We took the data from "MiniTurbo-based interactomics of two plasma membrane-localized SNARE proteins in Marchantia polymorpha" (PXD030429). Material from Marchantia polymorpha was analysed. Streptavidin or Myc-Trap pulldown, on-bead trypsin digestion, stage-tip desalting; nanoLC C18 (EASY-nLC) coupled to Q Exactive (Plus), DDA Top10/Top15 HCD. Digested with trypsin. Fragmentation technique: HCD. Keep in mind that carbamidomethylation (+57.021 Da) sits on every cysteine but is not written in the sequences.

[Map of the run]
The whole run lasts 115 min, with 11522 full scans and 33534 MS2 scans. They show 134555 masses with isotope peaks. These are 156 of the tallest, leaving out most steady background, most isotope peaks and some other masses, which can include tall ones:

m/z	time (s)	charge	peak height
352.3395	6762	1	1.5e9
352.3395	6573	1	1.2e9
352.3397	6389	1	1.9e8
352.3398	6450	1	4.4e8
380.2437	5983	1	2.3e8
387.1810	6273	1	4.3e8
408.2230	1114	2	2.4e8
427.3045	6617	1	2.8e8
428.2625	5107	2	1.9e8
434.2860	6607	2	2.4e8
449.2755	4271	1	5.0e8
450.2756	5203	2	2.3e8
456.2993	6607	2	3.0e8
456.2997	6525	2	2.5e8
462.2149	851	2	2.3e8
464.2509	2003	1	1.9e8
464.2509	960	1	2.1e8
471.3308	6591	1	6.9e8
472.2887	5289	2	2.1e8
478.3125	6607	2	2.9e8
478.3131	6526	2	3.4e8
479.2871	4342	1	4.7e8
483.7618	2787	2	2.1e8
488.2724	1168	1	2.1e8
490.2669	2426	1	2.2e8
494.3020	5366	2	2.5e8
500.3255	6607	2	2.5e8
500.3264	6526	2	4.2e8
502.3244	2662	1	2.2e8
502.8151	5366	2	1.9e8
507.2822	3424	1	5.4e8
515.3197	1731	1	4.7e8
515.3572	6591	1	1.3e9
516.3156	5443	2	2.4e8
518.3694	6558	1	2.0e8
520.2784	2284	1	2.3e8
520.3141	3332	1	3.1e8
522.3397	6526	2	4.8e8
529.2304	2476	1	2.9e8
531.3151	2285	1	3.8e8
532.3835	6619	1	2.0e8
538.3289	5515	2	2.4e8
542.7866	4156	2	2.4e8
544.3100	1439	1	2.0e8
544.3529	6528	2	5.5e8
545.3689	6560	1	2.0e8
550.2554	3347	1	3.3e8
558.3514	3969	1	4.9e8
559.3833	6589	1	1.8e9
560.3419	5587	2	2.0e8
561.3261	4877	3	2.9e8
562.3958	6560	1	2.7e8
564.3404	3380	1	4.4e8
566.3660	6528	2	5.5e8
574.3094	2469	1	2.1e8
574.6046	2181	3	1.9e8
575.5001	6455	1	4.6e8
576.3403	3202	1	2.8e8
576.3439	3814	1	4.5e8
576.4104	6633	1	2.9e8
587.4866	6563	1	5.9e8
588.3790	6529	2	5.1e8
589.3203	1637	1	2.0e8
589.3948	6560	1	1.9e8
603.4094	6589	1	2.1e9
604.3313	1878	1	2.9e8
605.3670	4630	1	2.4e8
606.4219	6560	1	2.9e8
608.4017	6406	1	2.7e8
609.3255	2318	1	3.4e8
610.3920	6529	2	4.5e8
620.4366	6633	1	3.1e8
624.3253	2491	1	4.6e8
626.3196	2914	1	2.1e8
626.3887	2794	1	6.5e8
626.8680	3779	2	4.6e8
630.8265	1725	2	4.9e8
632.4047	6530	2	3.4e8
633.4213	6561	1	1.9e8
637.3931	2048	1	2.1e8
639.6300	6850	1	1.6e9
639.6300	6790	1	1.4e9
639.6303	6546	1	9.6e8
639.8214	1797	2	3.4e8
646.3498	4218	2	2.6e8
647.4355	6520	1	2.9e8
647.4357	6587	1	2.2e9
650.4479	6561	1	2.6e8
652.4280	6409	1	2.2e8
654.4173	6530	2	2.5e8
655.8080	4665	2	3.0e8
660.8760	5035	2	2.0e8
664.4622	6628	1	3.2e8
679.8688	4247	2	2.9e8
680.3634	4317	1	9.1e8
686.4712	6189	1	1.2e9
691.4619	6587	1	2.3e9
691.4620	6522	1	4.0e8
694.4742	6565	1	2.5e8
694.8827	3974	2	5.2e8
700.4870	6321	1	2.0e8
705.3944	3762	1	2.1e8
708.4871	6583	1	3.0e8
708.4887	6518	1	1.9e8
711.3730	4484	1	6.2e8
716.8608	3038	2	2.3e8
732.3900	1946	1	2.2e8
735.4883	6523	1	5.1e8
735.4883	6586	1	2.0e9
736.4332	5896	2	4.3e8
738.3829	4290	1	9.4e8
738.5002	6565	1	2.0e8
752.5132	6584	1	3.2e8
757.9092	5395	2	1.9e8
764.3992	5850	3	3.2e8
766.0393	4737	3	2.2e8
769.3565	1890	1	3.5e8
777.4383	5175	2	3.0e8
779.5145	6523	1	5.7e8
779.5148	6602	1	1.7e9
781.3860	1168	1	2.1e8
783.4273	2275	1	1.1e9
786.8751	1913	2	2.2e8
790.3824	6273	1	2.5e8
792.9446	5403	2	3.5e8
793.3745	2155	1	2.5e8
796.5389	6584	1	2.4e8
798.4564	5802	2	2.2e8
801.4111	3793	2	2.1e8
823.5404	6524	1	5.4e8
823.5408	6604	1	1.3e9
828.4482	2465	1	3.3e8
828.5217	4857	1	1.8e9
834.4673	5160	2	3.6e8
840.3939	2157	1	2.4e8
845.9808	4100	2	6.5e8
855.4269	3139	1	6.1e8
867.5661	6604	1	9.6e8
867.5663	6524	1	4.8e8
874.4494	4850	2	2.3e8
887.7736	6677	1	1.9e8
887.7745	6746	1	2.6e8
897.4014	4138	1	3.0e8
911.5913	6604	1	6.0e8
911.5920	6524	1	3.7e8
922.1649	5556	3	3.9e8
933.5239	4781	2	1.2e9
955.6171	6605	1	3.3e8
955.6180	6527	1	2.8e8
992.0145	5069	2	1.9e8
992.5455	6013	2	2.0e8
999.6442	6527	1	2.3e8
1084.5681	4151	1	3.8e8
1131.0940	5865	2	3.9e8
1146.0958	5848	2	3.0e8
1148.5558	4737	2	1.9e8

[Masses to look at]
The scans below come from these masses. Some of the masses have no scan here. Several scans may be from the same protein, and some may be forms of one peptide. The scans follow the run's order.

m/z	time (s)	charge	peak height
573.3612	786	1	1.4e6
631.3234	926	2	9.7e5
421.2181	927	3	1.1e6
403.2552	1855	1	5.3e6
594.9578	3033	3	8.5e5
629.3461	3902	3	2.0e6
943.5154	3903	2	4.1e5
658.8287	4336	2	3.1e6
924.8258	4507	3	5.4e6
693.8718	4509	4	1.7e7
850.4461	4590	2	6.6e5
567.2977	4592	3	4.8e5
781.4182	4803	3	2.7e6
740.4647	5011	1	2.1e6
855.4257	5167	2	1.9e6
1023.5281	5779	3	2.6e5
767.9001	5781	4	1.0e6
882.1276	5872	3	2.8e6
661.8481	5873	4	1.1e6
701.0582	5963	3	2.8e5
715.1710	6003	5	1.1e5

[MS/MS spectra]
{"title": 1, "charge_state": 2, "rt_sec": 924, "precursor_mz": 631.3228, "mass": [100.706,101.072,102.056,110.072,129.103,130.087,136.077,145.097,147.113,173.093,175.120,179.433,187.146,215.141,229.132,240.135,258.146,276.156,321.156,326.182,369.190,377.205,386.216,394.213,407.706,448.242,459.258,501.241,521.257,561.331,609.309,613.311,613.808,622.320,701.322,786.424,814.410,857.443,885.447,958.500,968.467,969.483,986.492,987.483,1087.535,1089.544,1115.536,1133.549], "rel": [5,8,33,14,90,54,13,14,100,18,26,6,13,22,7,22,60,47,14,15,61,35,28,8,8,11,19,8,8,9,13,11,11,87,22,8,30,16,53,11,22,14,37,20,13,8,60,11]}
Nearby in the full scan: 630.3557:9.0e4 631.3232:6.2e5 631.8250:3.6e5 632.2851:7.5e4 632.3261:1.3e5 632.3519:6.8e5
Sequence: ATGDRAELATEK
Chance of being right: 0.99
Peak annotations: 102.06 = E immonium, 129.10 = y1-18, 130.09 = y1-17, 145.10 = a2, 147.11 = y1, 173.09 = b2, 258.15 = y2-18, 276.16 = y2, 377.21 = y3, 407.71 = b8(2+), 448.24 = y4, 459.26 = y8(2+), 501.24 = b5, 561.33 = y5, 622.32 = p-18(2+), 701.32 = b7, 814.41 = b8, 885.45 = b9, 958.50 = a10, 986.49 = b10, 1087.54 = a11, 1115.54 = b11

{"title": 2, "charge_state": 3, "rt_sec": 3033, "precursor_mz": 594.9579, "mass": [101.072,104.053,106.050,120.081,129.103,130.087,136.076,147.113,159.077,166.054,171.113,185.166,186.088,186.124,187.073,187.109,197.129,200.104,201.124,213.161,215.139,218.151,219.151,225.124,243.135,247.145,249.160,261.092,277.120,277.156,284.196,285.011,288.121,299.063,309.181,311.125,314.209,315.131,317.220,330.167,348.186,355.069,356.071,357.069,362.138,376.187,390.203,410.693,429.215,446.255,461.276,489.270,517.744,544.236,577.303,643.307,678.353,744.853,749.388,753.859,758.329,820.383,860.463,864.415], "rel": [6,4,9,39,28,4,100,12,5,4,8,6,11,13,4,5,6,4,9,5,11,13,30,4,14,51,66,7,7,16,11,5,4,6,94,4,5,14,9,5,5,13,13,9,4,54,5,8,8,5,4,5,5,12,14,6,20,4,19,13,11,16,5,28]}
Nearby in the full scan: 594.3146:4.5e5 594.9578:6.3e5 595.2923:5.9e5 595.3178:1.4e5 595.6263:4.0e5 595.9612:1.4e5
Sequence: YLGKQDDVDATMEVAK
Chance of being right: 0.99
Peak annotations: 101.07 = Q immonium, 104.05 = M immonium, 129.10 = y1-18, 130.09 = y1-17, 136.08 = Y immonium, 147.11 = y1, 201.12 = y2-17, 218.15 = y2, 249.16 = a2, 277.16 = b2, 288.12 = internal DAT, 317.22 = y3, 362.14 = internal TME, 410.69 = b7(2+), 446.26 = y4, 517.74 = b9(2+), 577.30 = y5, 678.35 = y6, 744.85 = y14-18(2+), 749.39 = y7, 753.86 = y14(2+), 820.38 = b7, 864.42 = y8

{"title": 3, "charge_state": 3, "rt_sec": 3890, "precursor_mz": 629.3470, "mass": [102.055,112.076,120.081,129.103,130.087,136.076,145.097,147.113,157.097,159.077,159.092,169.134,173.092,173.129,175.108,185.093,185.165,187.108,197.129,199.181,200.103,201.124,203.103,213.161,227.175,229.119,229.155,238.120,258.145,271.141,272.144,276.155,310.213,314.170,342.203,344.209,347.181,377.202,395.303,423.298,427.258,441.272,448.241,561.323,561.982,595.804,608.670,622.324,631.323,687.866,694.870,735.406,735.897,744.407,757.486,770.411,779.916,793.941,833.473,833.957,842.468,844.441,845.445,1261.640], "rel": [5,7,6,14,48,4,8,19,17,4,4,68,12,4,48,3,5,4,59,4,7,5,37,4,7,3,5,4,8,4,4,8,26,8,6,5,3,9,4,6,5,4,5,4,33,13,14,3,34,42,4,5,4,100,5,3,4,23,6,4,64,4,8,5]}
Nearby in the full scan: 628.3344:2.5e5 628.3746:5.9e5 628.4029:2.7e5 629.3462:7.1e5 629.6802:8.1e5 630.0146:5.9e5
Relative to scan 1, this peptide measures about 624.39 Da heavier. Recurring here: scan 1's y1, y2, y3, y4 and y5.
Sequence: TTPVLLATGDRAELATEK
Chance of being right: 0.99
Peak annotations: 102.06 = E immonium, 129.10 = y1-18, 130.09 = y1-17, 145.10 = internal AT-28, 147.11 = y1, 159.08 = internal TG, 169.13 = internal PV-28, 173.09 = internal AT, 175.11 = a2, 185.09 = b2-18, 185.17 = internal VL-28, 197.13 = internal PV, 199.18 = internal LL-28, 203.10 = b2, 213.16 = internal VL, 227.18 = internal LL, 258.15 = y2-18, 276.16 = y2, 310.21 = internal PVL, 314.17 = internal AEL, 377.20 = y3, 423.30 = internal PVLL, 448.24 = y4, 561.32 = y5, 561.98 = y16(3+), 595.80 = y11(2+), 622.32 = y12-18(2+), 631.32 = y12(2+), 687.87 = y13(2+), 735.41 = y14-18(2+), 735.90 = y14-17(2+), 744.41 = y14(2+), 793.94 = y15(2+), 833.96 = y16-17(2+), 842.47 = y16(2+), 1261.64 = y12

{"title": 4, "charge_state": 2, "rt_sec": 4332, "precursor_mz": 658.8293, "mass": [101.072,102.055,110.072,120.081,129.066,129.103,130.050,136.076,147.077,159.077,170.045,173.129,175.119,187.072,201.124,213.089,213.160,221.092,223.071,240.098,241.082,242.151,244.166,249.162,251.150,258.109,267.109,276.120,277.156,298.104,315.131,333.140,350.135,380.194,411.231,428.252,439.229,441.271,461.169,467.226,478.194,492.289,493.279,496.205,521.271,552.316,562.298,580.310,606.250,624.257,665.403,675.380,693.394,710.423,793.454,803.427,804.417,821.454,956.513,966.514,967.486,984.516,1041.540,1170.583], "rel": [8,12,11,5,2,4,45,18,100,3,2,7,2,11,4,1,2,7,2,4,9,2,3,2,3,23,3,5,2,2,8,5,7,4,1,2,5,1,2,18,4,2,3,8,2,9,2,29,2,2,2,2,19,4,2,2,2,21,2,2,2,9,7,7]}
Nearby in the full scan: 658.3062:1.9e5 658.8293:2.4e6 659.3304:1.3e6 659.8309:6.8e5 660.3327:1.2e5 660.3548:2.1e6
Sequence: SLEHLLQYGEQ
Chance of being right: 0.99
Peak annotations: 101.07 = Q immonium, 102.06 = E immonium, 110.07 = H immonium, 129.07 = y1-18, 130.05 = y1-17, 136.08 = Y immonium, 147.08 = y1, 159.08 = internal GE-28, 173.13 = a2, 187.07 = internal GE, 201.12 = b2, 221.09 = internal YG, 242.15 = internal LQ, 251.15 = internal HL, 258.11 = y2-18, 267.11 = internal EH, 276.12 = y2, 315.13 = y3-18, 333.14 = y3, 350.14 = internal YGE, 380.19 = internal LEH, 411.23 = b7(2+), 439.23 = a4, 467.23 = b4, 478.19 = y4-18, 493.28 = internal LEHL, 496.21 = y4, 521.27 = b9(2+), 552.32 = a5, 562.30 = b5-18, 580.31 = b5, 606.25 = y5-18, 624.26 = y5, 665.40 = a6, 675.38 = b6-18, 693.39 = b6, 793.45 = a7, 821.45 = b7, 966.51 = b8-18, 967.49 = b8-17, 984.52 = b8, 1041.54 = b9, 1170.58 = b10

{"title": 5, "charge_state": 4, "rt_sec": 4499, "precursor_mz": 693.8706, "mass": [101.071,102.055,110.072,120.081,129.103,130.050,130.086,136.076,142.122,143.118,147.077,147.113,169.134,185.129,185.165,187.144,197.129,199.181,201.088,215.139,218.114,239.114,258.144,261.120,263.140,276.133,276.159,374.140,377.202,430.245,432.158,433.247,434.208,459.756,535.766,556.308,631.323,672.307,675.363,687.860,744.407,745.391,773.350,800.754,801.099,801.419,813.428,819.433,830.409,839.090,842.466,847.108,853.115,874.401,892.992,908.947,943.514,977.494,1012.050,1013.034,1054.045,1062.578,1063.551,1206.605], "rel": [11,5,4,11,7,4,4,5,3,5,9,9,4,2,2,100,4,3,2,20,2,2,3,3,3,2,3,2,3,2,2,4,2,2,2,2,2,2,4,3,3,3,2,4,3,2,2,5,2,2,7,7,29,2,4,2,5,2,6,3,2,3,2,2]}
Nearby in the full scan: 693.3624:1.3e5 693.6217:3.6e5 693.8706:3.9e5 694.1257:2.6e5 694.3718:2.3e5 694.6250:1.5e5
Sequence: TITGFQTHTTPVLLATGDRAELATEK at M+1
Chance of being right: 0.98
Peak annotations: 101.07 = Q immonium, 102.06 = E immonium, 110.07 = H immonium, 120.08 = F immonium, 129.10 = y1-18, 130.09 = y1-17, 147.11 = y1, 185.13 = internal LA, 187.14 = a2, 197.13 = b2-18, 201.09 = internal AE, 215.14 = b2, 239.11 = internal TH, 258.14 = y2-18, 276.13 = internal FQ, 276.16 = y2, 377.20 = y3, 535.77 = b10-18(2+), 631.32 = y12(2+), 687.86 = y13(2+), 744.41 = y14(2+), 819.43 = y23(3+), 842.47 = y16(2+), 853.12 = y24(3+), 892.99 = y17(2+), 943.51 = y18(2+), 1012.05 = y19(2+), 1054.05 = y20-17(2+), 1062.58 = y20(2+)

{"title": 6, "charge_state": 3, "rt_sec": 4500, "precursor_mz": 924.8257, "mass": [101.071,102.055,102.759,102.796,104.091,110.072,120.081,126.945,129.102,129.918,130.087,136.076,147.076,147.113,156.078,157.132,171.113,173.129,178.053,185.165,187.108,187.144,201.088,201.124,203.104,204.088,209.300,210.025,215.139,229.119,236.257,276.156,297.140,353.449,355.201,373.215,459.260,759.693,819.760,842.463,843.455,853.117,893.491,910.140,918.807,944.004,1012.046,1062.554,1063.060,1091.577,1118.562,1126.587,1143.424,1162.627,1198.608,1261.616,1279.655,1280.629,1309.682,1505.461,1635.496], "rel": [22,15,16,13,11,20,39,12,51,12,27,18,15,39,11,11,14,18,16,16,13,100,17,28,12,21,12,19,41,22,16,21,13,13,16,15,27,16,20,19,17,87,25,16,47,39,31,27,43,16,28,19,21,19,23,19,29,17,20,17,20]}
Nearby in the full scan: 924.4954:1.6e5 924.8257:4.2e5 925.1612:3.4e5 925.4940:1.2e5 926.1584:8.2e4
Sequence: TITGFQTHTTPVLLATGDRAELATEK at M+1
Chance of being right: 0.90
Peak annotations: 101.07 = Q immonium, 102.06 = E immonium, 110.07 = H immonium, 120.08 = F immonium, 129.10 = y1-18, 130.09 = y1-17, 147.11 = y1, 187.14 = a2, 215.14 = b2, 276.16 = y2, 355.20 = b4-18, 373.22 = b4, 459.26 = y8(2+), 842.46 = y16(2+), 853.12 = y24(3+), 918.81 = p-17(3+), 1012.05 = y19(2+), 1062.55 = y20(2+), 1063.06 = y20(2+) iso1, 1126.59 = y21(2+), 1162.63 = b22(2+), 1261.62 = y12

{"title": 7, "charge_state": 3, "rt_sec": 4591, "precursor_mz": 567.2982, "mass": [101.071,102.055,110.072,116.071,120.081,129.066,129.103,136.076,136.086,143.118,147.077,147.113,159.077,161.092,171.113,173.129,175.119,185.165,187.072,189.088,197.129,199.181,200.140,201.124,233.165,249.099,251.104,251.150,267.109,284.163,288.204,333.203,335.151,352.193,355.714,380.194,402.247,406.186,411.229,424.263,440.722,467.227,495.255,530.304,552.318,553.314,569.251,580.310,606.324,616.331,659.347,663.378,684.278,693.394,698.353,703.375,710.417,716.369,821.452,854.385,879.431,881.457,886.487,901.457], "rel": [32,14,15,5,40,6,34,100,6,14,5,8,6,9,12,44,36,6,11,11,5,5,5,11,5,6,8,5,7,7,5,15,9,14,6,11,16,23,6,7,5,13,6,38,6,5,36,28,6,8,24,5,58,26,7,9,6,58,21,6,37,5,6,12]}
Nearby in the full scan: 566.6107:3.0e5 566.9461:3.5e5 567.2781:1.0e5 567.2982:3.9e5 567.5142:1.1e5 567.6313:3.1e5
Against scan 4, the neutral mass is about 383.23 Da heavier. Shared peaks include scan 4's b2, b4, b5, b6, b7 and b7(2+). Moved by the same mass: that scan's y1 to 530.30 (y4 here), y2 to 659.35 (y5 here), y3 to 716.37 (y6 here), y4 to 879.43 (y7 here).
Sequence: SLEHLLQYGEQNIR
Chance of being right: 0.99
Peak annotations: 101.07 = Q immonium, 102.06 = E immonium, 110.07 = H immonium, 136.08 = Y immonium, 159.08 = internal GE-28, 173.13 = a2, 175.12 = y1, 187.07 = internal GE, 201.12 = b2, 249.10 = internal EH-18, 251.15 = internal HL, 267.11 = internal EH, 288.20 = y2, 380.19 = internal LEH, 402.25 = y3, 411.23 = b7(2+), 467.23 = b4, 530.30 = y4, 552.32 = a5, 580.31 = b5, 659.35 = y5, 693.39 = b6, 698.35 = y6-18, 716.37 = y6, 821.45 = b7, 879.43 = y7

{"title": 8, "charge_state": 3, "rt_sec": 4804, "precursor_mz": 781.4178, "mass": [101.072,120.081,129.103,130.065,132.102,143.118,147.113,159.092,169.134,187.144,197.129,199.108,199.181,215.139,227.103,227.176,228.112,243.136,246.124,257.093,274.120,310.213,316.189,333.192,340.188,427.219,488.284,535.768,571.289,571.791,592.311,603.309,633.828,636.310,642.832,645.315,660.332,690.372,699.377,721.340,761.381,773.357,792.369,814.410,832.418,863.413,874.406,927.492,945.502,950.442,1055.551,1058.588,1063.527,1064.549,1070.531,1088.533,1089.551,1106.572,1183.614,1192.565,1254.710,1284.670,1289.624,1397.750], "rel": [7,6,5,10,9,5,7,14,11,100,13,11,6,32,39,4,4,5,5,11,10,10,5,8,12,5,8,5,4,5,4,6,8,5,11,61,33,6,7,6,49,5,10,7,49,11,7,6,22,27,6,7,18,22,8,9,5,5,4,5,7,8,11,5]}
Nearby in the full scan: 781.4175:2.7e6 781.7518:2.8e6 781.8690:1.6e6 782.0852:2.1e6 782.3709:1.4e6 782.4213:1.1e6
Sequence: TITGFQTHTTPVLLATGDRAEL
Chance of being right: 0.99
Peak annotations: 101.07 = Q immonium, 120.08 = F immonium, 132.10 = y1, 187.14 = a2, 197.13 = b2-18, 199.11 = internal TP, 199.18 = internal LL-28, 215.14 = b2, 227.18 = internal LL, 243.14 = y2-18, 310.21 = internal PVL, 316.19 = b3, 488.28 = y4, 535.77 = b10-18(2+), 603.31 = y5, 633.83 = b12-18(2+), 642.83 = b12(2+), 660.33 = y6, 690.37 = b13-18(2+), 699.38 = b13(2+), 761.38 = y7, 814.41 = y8-18, 832.42 = y8, 927.49 = y9-18, 945.50 = y9, 1055.55 = y20-18(2+), 1058.59 = y10, 1064.55 = y20(2+), 1070.53 = b10-18, 1088.53 = b10, 1254.71 = y12, 1284.67 = b12, 1397.75 = b13

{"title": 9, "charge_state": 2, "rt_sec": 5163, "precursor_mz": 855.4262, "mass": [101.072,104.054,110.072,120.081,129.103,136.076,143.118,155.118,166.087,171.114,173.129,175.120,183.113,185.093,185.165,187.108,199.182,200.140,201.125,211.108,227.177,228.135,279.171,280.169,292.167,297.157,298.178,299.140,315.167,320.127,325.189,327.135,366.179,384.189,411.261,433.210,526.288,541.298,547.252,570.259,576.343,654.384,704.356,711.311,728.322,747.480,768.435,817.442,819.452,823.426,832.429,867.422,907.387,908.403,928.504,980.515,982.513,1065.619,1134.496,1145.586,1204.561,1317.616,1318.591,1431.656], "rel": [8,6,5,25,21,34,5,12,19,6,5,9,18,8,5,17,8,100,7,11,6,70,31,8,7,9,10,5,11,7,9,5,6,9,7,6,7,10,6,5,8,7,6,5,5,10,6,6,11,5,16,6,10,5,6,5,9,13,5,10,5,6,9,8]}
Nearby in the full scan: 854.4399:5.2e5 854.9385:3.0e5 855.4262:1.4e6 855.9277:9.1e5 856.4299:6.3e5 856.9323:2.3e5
Sequence: NLSSYYYKDPSLLF
Chance of being right: 0.99
Peak annotations: 120.08 = F immonium, 136.08 = Y immonium, 166.09 = y1, 173.13 = internal LS-28, 183.11 = internal LS-18, 185.09 = internal PS, 199.18 = internal LL-28, 200.14 = a2, 201.13 = internal LS, 211.11 = b2-17, 227.18 = internal LL, 228.14 = b2, 279.17 = y2, 292.17 = internal YK, 297.16 = b3-18, 298.18 = internal PSL, 299.14 = internal YY-28, 315.17 = b3, 327.14 = internal YY, 384.19 = b4-18, 411.26 = internal PSLL, 547.25 = b5-18, 576.34 = y5, 711.31 = b6-17, 728.32 = b6, 819.45 = y7, 982.51 = y8, 1134.50 = b9, 1145.59 = y9, 1318.59 = b11, 1431.66 = b12

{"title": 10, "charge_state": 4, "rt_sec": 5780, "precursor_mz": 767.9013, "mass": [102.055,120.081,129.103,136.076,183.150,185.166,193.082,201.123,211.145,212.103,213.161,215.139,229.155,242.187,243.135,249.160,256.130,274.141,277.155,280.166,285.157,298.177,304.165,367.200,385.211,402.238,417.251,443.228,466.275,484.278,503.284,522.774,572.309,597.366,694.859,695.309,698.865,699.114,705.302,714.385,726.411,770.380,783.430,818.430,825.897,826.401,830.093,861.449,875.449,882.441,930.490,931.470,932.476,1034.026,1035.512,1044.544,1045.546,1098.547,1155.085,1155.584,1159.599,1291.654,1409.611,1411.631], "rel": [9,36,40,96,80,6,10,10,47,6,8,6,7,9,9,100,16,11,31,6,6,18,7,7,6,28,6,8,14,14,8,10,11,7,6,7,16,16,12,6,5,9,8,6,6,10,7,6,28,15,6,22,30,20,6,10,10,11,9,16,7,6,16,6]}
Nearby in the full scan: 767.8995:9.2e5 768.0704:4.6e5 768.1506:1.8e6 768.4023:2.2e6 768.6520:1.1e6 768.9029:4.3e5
Sequence: YLPLSSVLEGFVILKPNPDYQHDHLSS
Chance of being right: 0.90
Peak annotations: 102.06 = E immonium, 120.08 = F immonium, 136.08 = Y immonium, 183.15 = internal LP-28, 185.17 = internal VL-28, 193.08 = y2, 201.12 = internal LS, 211.15 = internal LP, 212.10 = internal PN, 213.16 = internal VL, 215.14 = internal LE-28, 242.19 = internal LK, 243.14 = internal LE, 249.16 = a2, 256.13 = internal SSV-18, 274.14 = internal SSV, 277.16 = b2, 280.17 = internal PLS-18, 298.18 = internal PLS, 304.17 = internal GFV, 385.21 = internal PLSS, 417.25 = internal GFVI, 443.23 = y4, 484.28 = internal PLSSV, 597.37 = internal PLSSVL, 695.31 = y6, 698.87 = y25(4+), 699.11 = y25(4+) iso1, 705.30 = y12(2+), 770.38 = y20(3+), 825.90 = y14(2+), 826.40 = y14(2+) iso1, 861.45 = y23(3+), 882.44 = y15(2+), 931.47 = y25(3+), 1034.03 = y18(2+), 1098.55 = y19(2+), 1155.09 = y20(2+), 1155.58 = y20(2+) iso1, 1291.65 = y23(2+), 1409.61 = y12

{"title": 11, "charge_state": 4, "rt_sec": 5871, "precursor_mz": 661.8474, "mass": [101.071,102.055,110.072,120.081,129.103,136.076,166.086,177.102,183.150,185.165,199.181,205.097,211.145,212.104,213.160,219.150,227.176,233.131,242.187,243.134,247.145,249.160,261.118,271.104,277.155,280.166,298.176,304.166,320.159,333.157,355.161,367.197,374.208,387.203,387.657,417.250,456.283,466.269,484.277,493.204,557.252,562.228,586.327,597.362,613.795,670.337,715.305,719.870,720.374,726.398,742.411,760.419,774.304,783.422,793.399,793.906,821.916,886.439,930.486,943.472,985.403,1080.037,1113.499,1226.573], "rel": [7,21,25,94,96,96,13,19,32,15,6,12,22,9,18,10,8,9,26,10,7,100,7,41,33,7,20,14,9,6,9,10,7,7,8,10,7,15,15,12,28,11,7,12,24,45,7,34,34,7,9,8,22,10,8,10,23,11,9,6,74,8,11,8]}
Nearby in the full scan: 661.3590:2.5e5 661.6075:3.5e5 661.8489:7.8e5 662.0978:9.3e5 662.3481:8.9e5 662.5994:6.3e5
Against scan 10, the neutral mass is about 424.22 Da lighter. Recurring here: that scan's b2. Shifted by that mass, divided by the ion's charge: scan 10's y12 to 985.40 (y8 here), y12(2+) to 493.20 (y8(2+) here), y14(2+) to 613.80 (y10(2+) here), y15(2+) to 670.34 (y11(2+) here), y18(2+) to 821.92 (y14(2+) here).
Sequence: YLPLSSVLEGFVILKPNPDYQHD
Chance of being right: 0.99
Peak annotations: 101.07 = Q immonium, 102.06 = E immonium, 110.07 = H immonium, 120.08 = F immonium, 136.08 = Y immonium, 177.10 = internal GF-28, 183.15 = internal LP-28, 185.17 = internal VL-28, 199.18 = internal IL-28, 205.10 = internal GF, 211.15 = internal LP, 212.10 = internal PN, 213.16 = internal VL, 219.15 = internal FV-28, 227.18 = internal IL, 242.19 = internal LK, 243.13 = internal LE, 247.15 = internal FV, 249.16 = a2, 271.10 = y2, 277.16 = b2, 280.17 = internal PLS-18, 298.18 = internal PLS, 304.17 = internal GFV, 374.21 = b3, 387.66 = y6(2+), 417.25 = internal GFVI, 484.28 = internal PLSSV, 493.20 = y8(2+), 557.25 = y9(2+), 562.23 = y4, 597.36 = internal PLSSVL, 613.80 = y10(2+), 670.34 = y11(2+), 715.31 = internal PNPDYQ, 719.87 = y12(2+), 720.37 = y12(2+) iso1, 742.41 = b7-18, 760.42 = b7, 774.30 = y6, 793.40 = y13(2+), 793.91 = y13(2+) iso1, 821.92 = y14(2+), 886.44 = y15(2+), 985.40 = y8, 1113.50 = y9, 1226.57 = y10

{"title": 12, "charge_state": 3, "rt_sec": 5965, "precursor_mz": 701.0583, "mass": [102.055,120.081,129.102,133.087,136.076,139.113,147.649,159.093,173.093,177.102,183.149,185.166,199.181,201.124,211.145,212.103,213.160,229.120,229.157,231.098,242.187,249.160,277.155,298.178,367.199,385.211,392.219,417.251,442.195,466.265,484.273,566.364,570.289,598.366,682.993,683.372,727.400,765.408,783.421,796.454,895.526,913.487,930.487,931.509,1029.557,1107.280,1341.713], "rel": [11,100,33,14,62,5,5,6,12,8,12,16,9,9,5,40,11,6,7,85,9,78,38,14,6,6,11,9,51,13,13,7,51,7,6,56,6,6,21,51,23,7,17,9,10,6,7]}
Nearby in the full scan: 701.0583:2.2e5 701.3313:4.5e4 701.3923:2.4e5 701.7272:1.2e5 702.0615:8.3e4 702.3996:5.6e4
Compared with scan 11, this peptide measures about 543.21 Da lighter. The peaks in common include scan 11's b2. Moved by the same mass: that scan's y6 to 231.10 (y2 here), y8 to 442.20 (y4 here), y9 to 570.29 (y5 here), y10 to 683.37 (y6 here).
Sequence: YLPLSSVLEGFVILKPNPD
Chance of being right: 0.90
Peak annotations: 102.06 = E immonium, 120.08 = F immonium, 136.08 = Y immonium, 183.15 = internal LP-28, 185.17 = internal VL-28, 201.12 = internal LS, 211.15 = internal LP, 212.10 = internal PN, 213.16 = internal VL, 231.10 = y2, 242.19 = internal LK, 249.16 = a2, 277.16 = b2, 298.18 = internal PLS, 385.21 = internal PLSS, 417.25 = internal GFVI, 442.20 = y4, 484.27 = internal PLSSV, 570.29 = y5, 683.37 = y6, 796.45 = y7, 895.53 = y8

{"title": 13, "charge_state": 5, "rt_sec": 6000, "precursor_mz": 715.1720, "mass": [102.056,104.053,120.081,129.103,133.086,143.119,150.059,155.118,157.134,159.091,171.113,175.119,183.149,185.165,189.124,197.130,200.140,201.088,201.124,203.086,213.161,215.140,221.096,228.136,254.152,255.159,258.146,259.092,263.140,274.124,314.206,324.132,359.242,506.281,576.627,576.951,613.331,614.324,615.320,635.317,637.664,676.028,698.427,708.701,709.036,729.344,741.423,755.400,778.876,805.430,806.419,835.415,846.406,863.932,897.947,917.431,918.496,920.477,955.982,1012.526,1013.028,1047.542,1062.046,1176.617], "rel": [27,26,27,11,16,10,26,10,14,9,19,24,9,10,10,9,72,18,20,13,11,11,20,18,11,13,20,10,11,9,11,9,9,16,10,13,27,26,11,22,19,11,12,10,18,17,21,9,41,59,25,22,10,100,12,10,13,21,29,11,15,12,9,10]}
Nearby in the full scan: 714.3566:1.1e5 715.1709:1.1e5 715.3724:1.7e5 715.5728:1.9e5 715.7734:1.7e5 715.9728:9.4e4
Sequence: ADHLDKGESHQAPAVLGIALVAMAEELGLEM[Oxidation]AIR
Chance of being right: 0.90
Peak annotations: 102.06 = E immonium, 104.05 = M immonium, 175.12 = y1, 274.12 = internal AMA, 324.13 = b3, 359.24 = y3, 506.28 = y4, 615.32 = y11-18(2+), 635.32 = y5, 637.66 = b19(3+), 729.34 = b14(2+), 741.42 = y7-64, 778.88 = b15(2+), 805.43 = y7, 835.42 = b16(2+), 863.93 = b17(2+), 918.50 = y8, 920.48 = b18(2+), 955.98 = b19(2+), 1012.53 = b20(2+), 1013.03 = b20(2+) iso1, 1047.54 = y9, 1062.05 = b21(2+)

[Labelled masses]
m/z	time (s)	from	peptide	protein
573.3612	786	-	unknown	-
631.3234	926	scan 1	ATGDRAELATEK	26S proteasome non-ATPase regulatory subunit 2 homolog (A0A176WAY2)
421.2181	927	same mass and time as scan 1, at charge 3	ATGDRAELATEK	26S proteasome non-ATPase regulatory subunit 2 homolog (A0A176WAY2)
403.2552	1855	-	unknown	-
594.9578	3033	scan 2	YLGKQDDVDATMEVAK	26S proteasome non-ATPase regulatory subunit 2 homolog (A0A176WAY2)
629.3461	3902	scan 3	TTPVLLATGDRAELATEK	26S proteasome non-ATPase regulatory subunit 2 homolog (A0A176WAY2)
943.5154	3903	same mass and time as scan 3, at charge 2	TTPVLLATGDRAELATEK	26S proteasome non-ATPase regulatory subunit 2 homolog (A0A176WAY2)
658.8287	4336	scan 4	SLEHLLQYGEQ	26S proteasome non-ATPase regulatory subunit 2 homolog (A0A176WAY2)
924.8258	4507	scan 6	TITGFQTHTTPVLLATGDRAELATEK at M+1	26S proteasome non-ATPase regulatory subunit 2 homolog (A0A176WAY2)
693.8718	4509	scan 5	TITGFQTHTTPVLLATGDRAELATEK at M+1	26S proteasome non-ATPase regulatory subunit 2 homolog (A0A176WAY2)
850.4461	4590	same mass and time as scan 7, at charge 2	SLEHLLQYGEQNIR	26S proteasome non-ATPase regulatory subunit 2 homolog (A0A176WAY2)
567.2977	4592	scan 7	SLEHLLQYGEQNIR	26S proteasome non-ATPase regulatory subunit 2 homolog (A0A176WAY2)
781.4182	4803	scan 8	TITGFQTHTTPVLLATGDRAEL	26S proteasome non-ATPase regulatory subunit 2 homolog (A0A176WAY2)
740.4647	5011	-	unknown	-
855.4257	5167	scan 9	NLSSYYYKDPSLLF	26S proteasome non-ATPase regulatory subunit 2 homolog (A0A176WAY2)
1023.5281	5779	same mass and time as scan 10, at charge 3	YLPLSSVLEGFVILKPNPDYQHDHLSS	26S proteasome non-ATPase regulatory subunit 2 homolog (A0A176WAY2)
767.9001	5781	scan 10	YLPLSSVLEGFVILKPNPDYQHDHLSS	26S proteasome non-ATPase regulatory subunit 2 homolog (A0A176WAY2)
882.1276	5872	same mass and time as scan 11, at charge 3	YLPLSSVLEGFVILKPNPDYQHD	26S proteasome non-ATPase regulatory subunit 2 homolog (A0A176WAY2)
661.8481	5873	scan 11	YLPLSSVLEGFVILKPNPDYQHD	26S proteasome non-ATPase regulatory subunit 2 homolog (A0A176WAY2)
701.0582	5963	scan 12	YLPLSSVLEGFVILKPNPD	26S proteasome non-ATPase regulatory subunit 2 homolog (A0A176WAY2)
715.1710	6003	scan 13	ADHLDKGESHQAPAVLGIALVAMAEELGLEM[Oxidation]AIR	26S proteasome non-ATPase regulatory subunit 2 homolog (A0A176WAY2)

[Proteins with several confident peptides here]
- Scans 1, 2, 3, 4, 5, 6, 7, 8, 9, 10, 11, 12 and 13: 12 peptides of 26S proteasome non-ATPase regulatory subunit 2 homolog (AXG93_1513s1070, A0A176WAY2). These scans cover residues 580-595, 721-768, 843-856 and 957-1009 of its 1009 residues.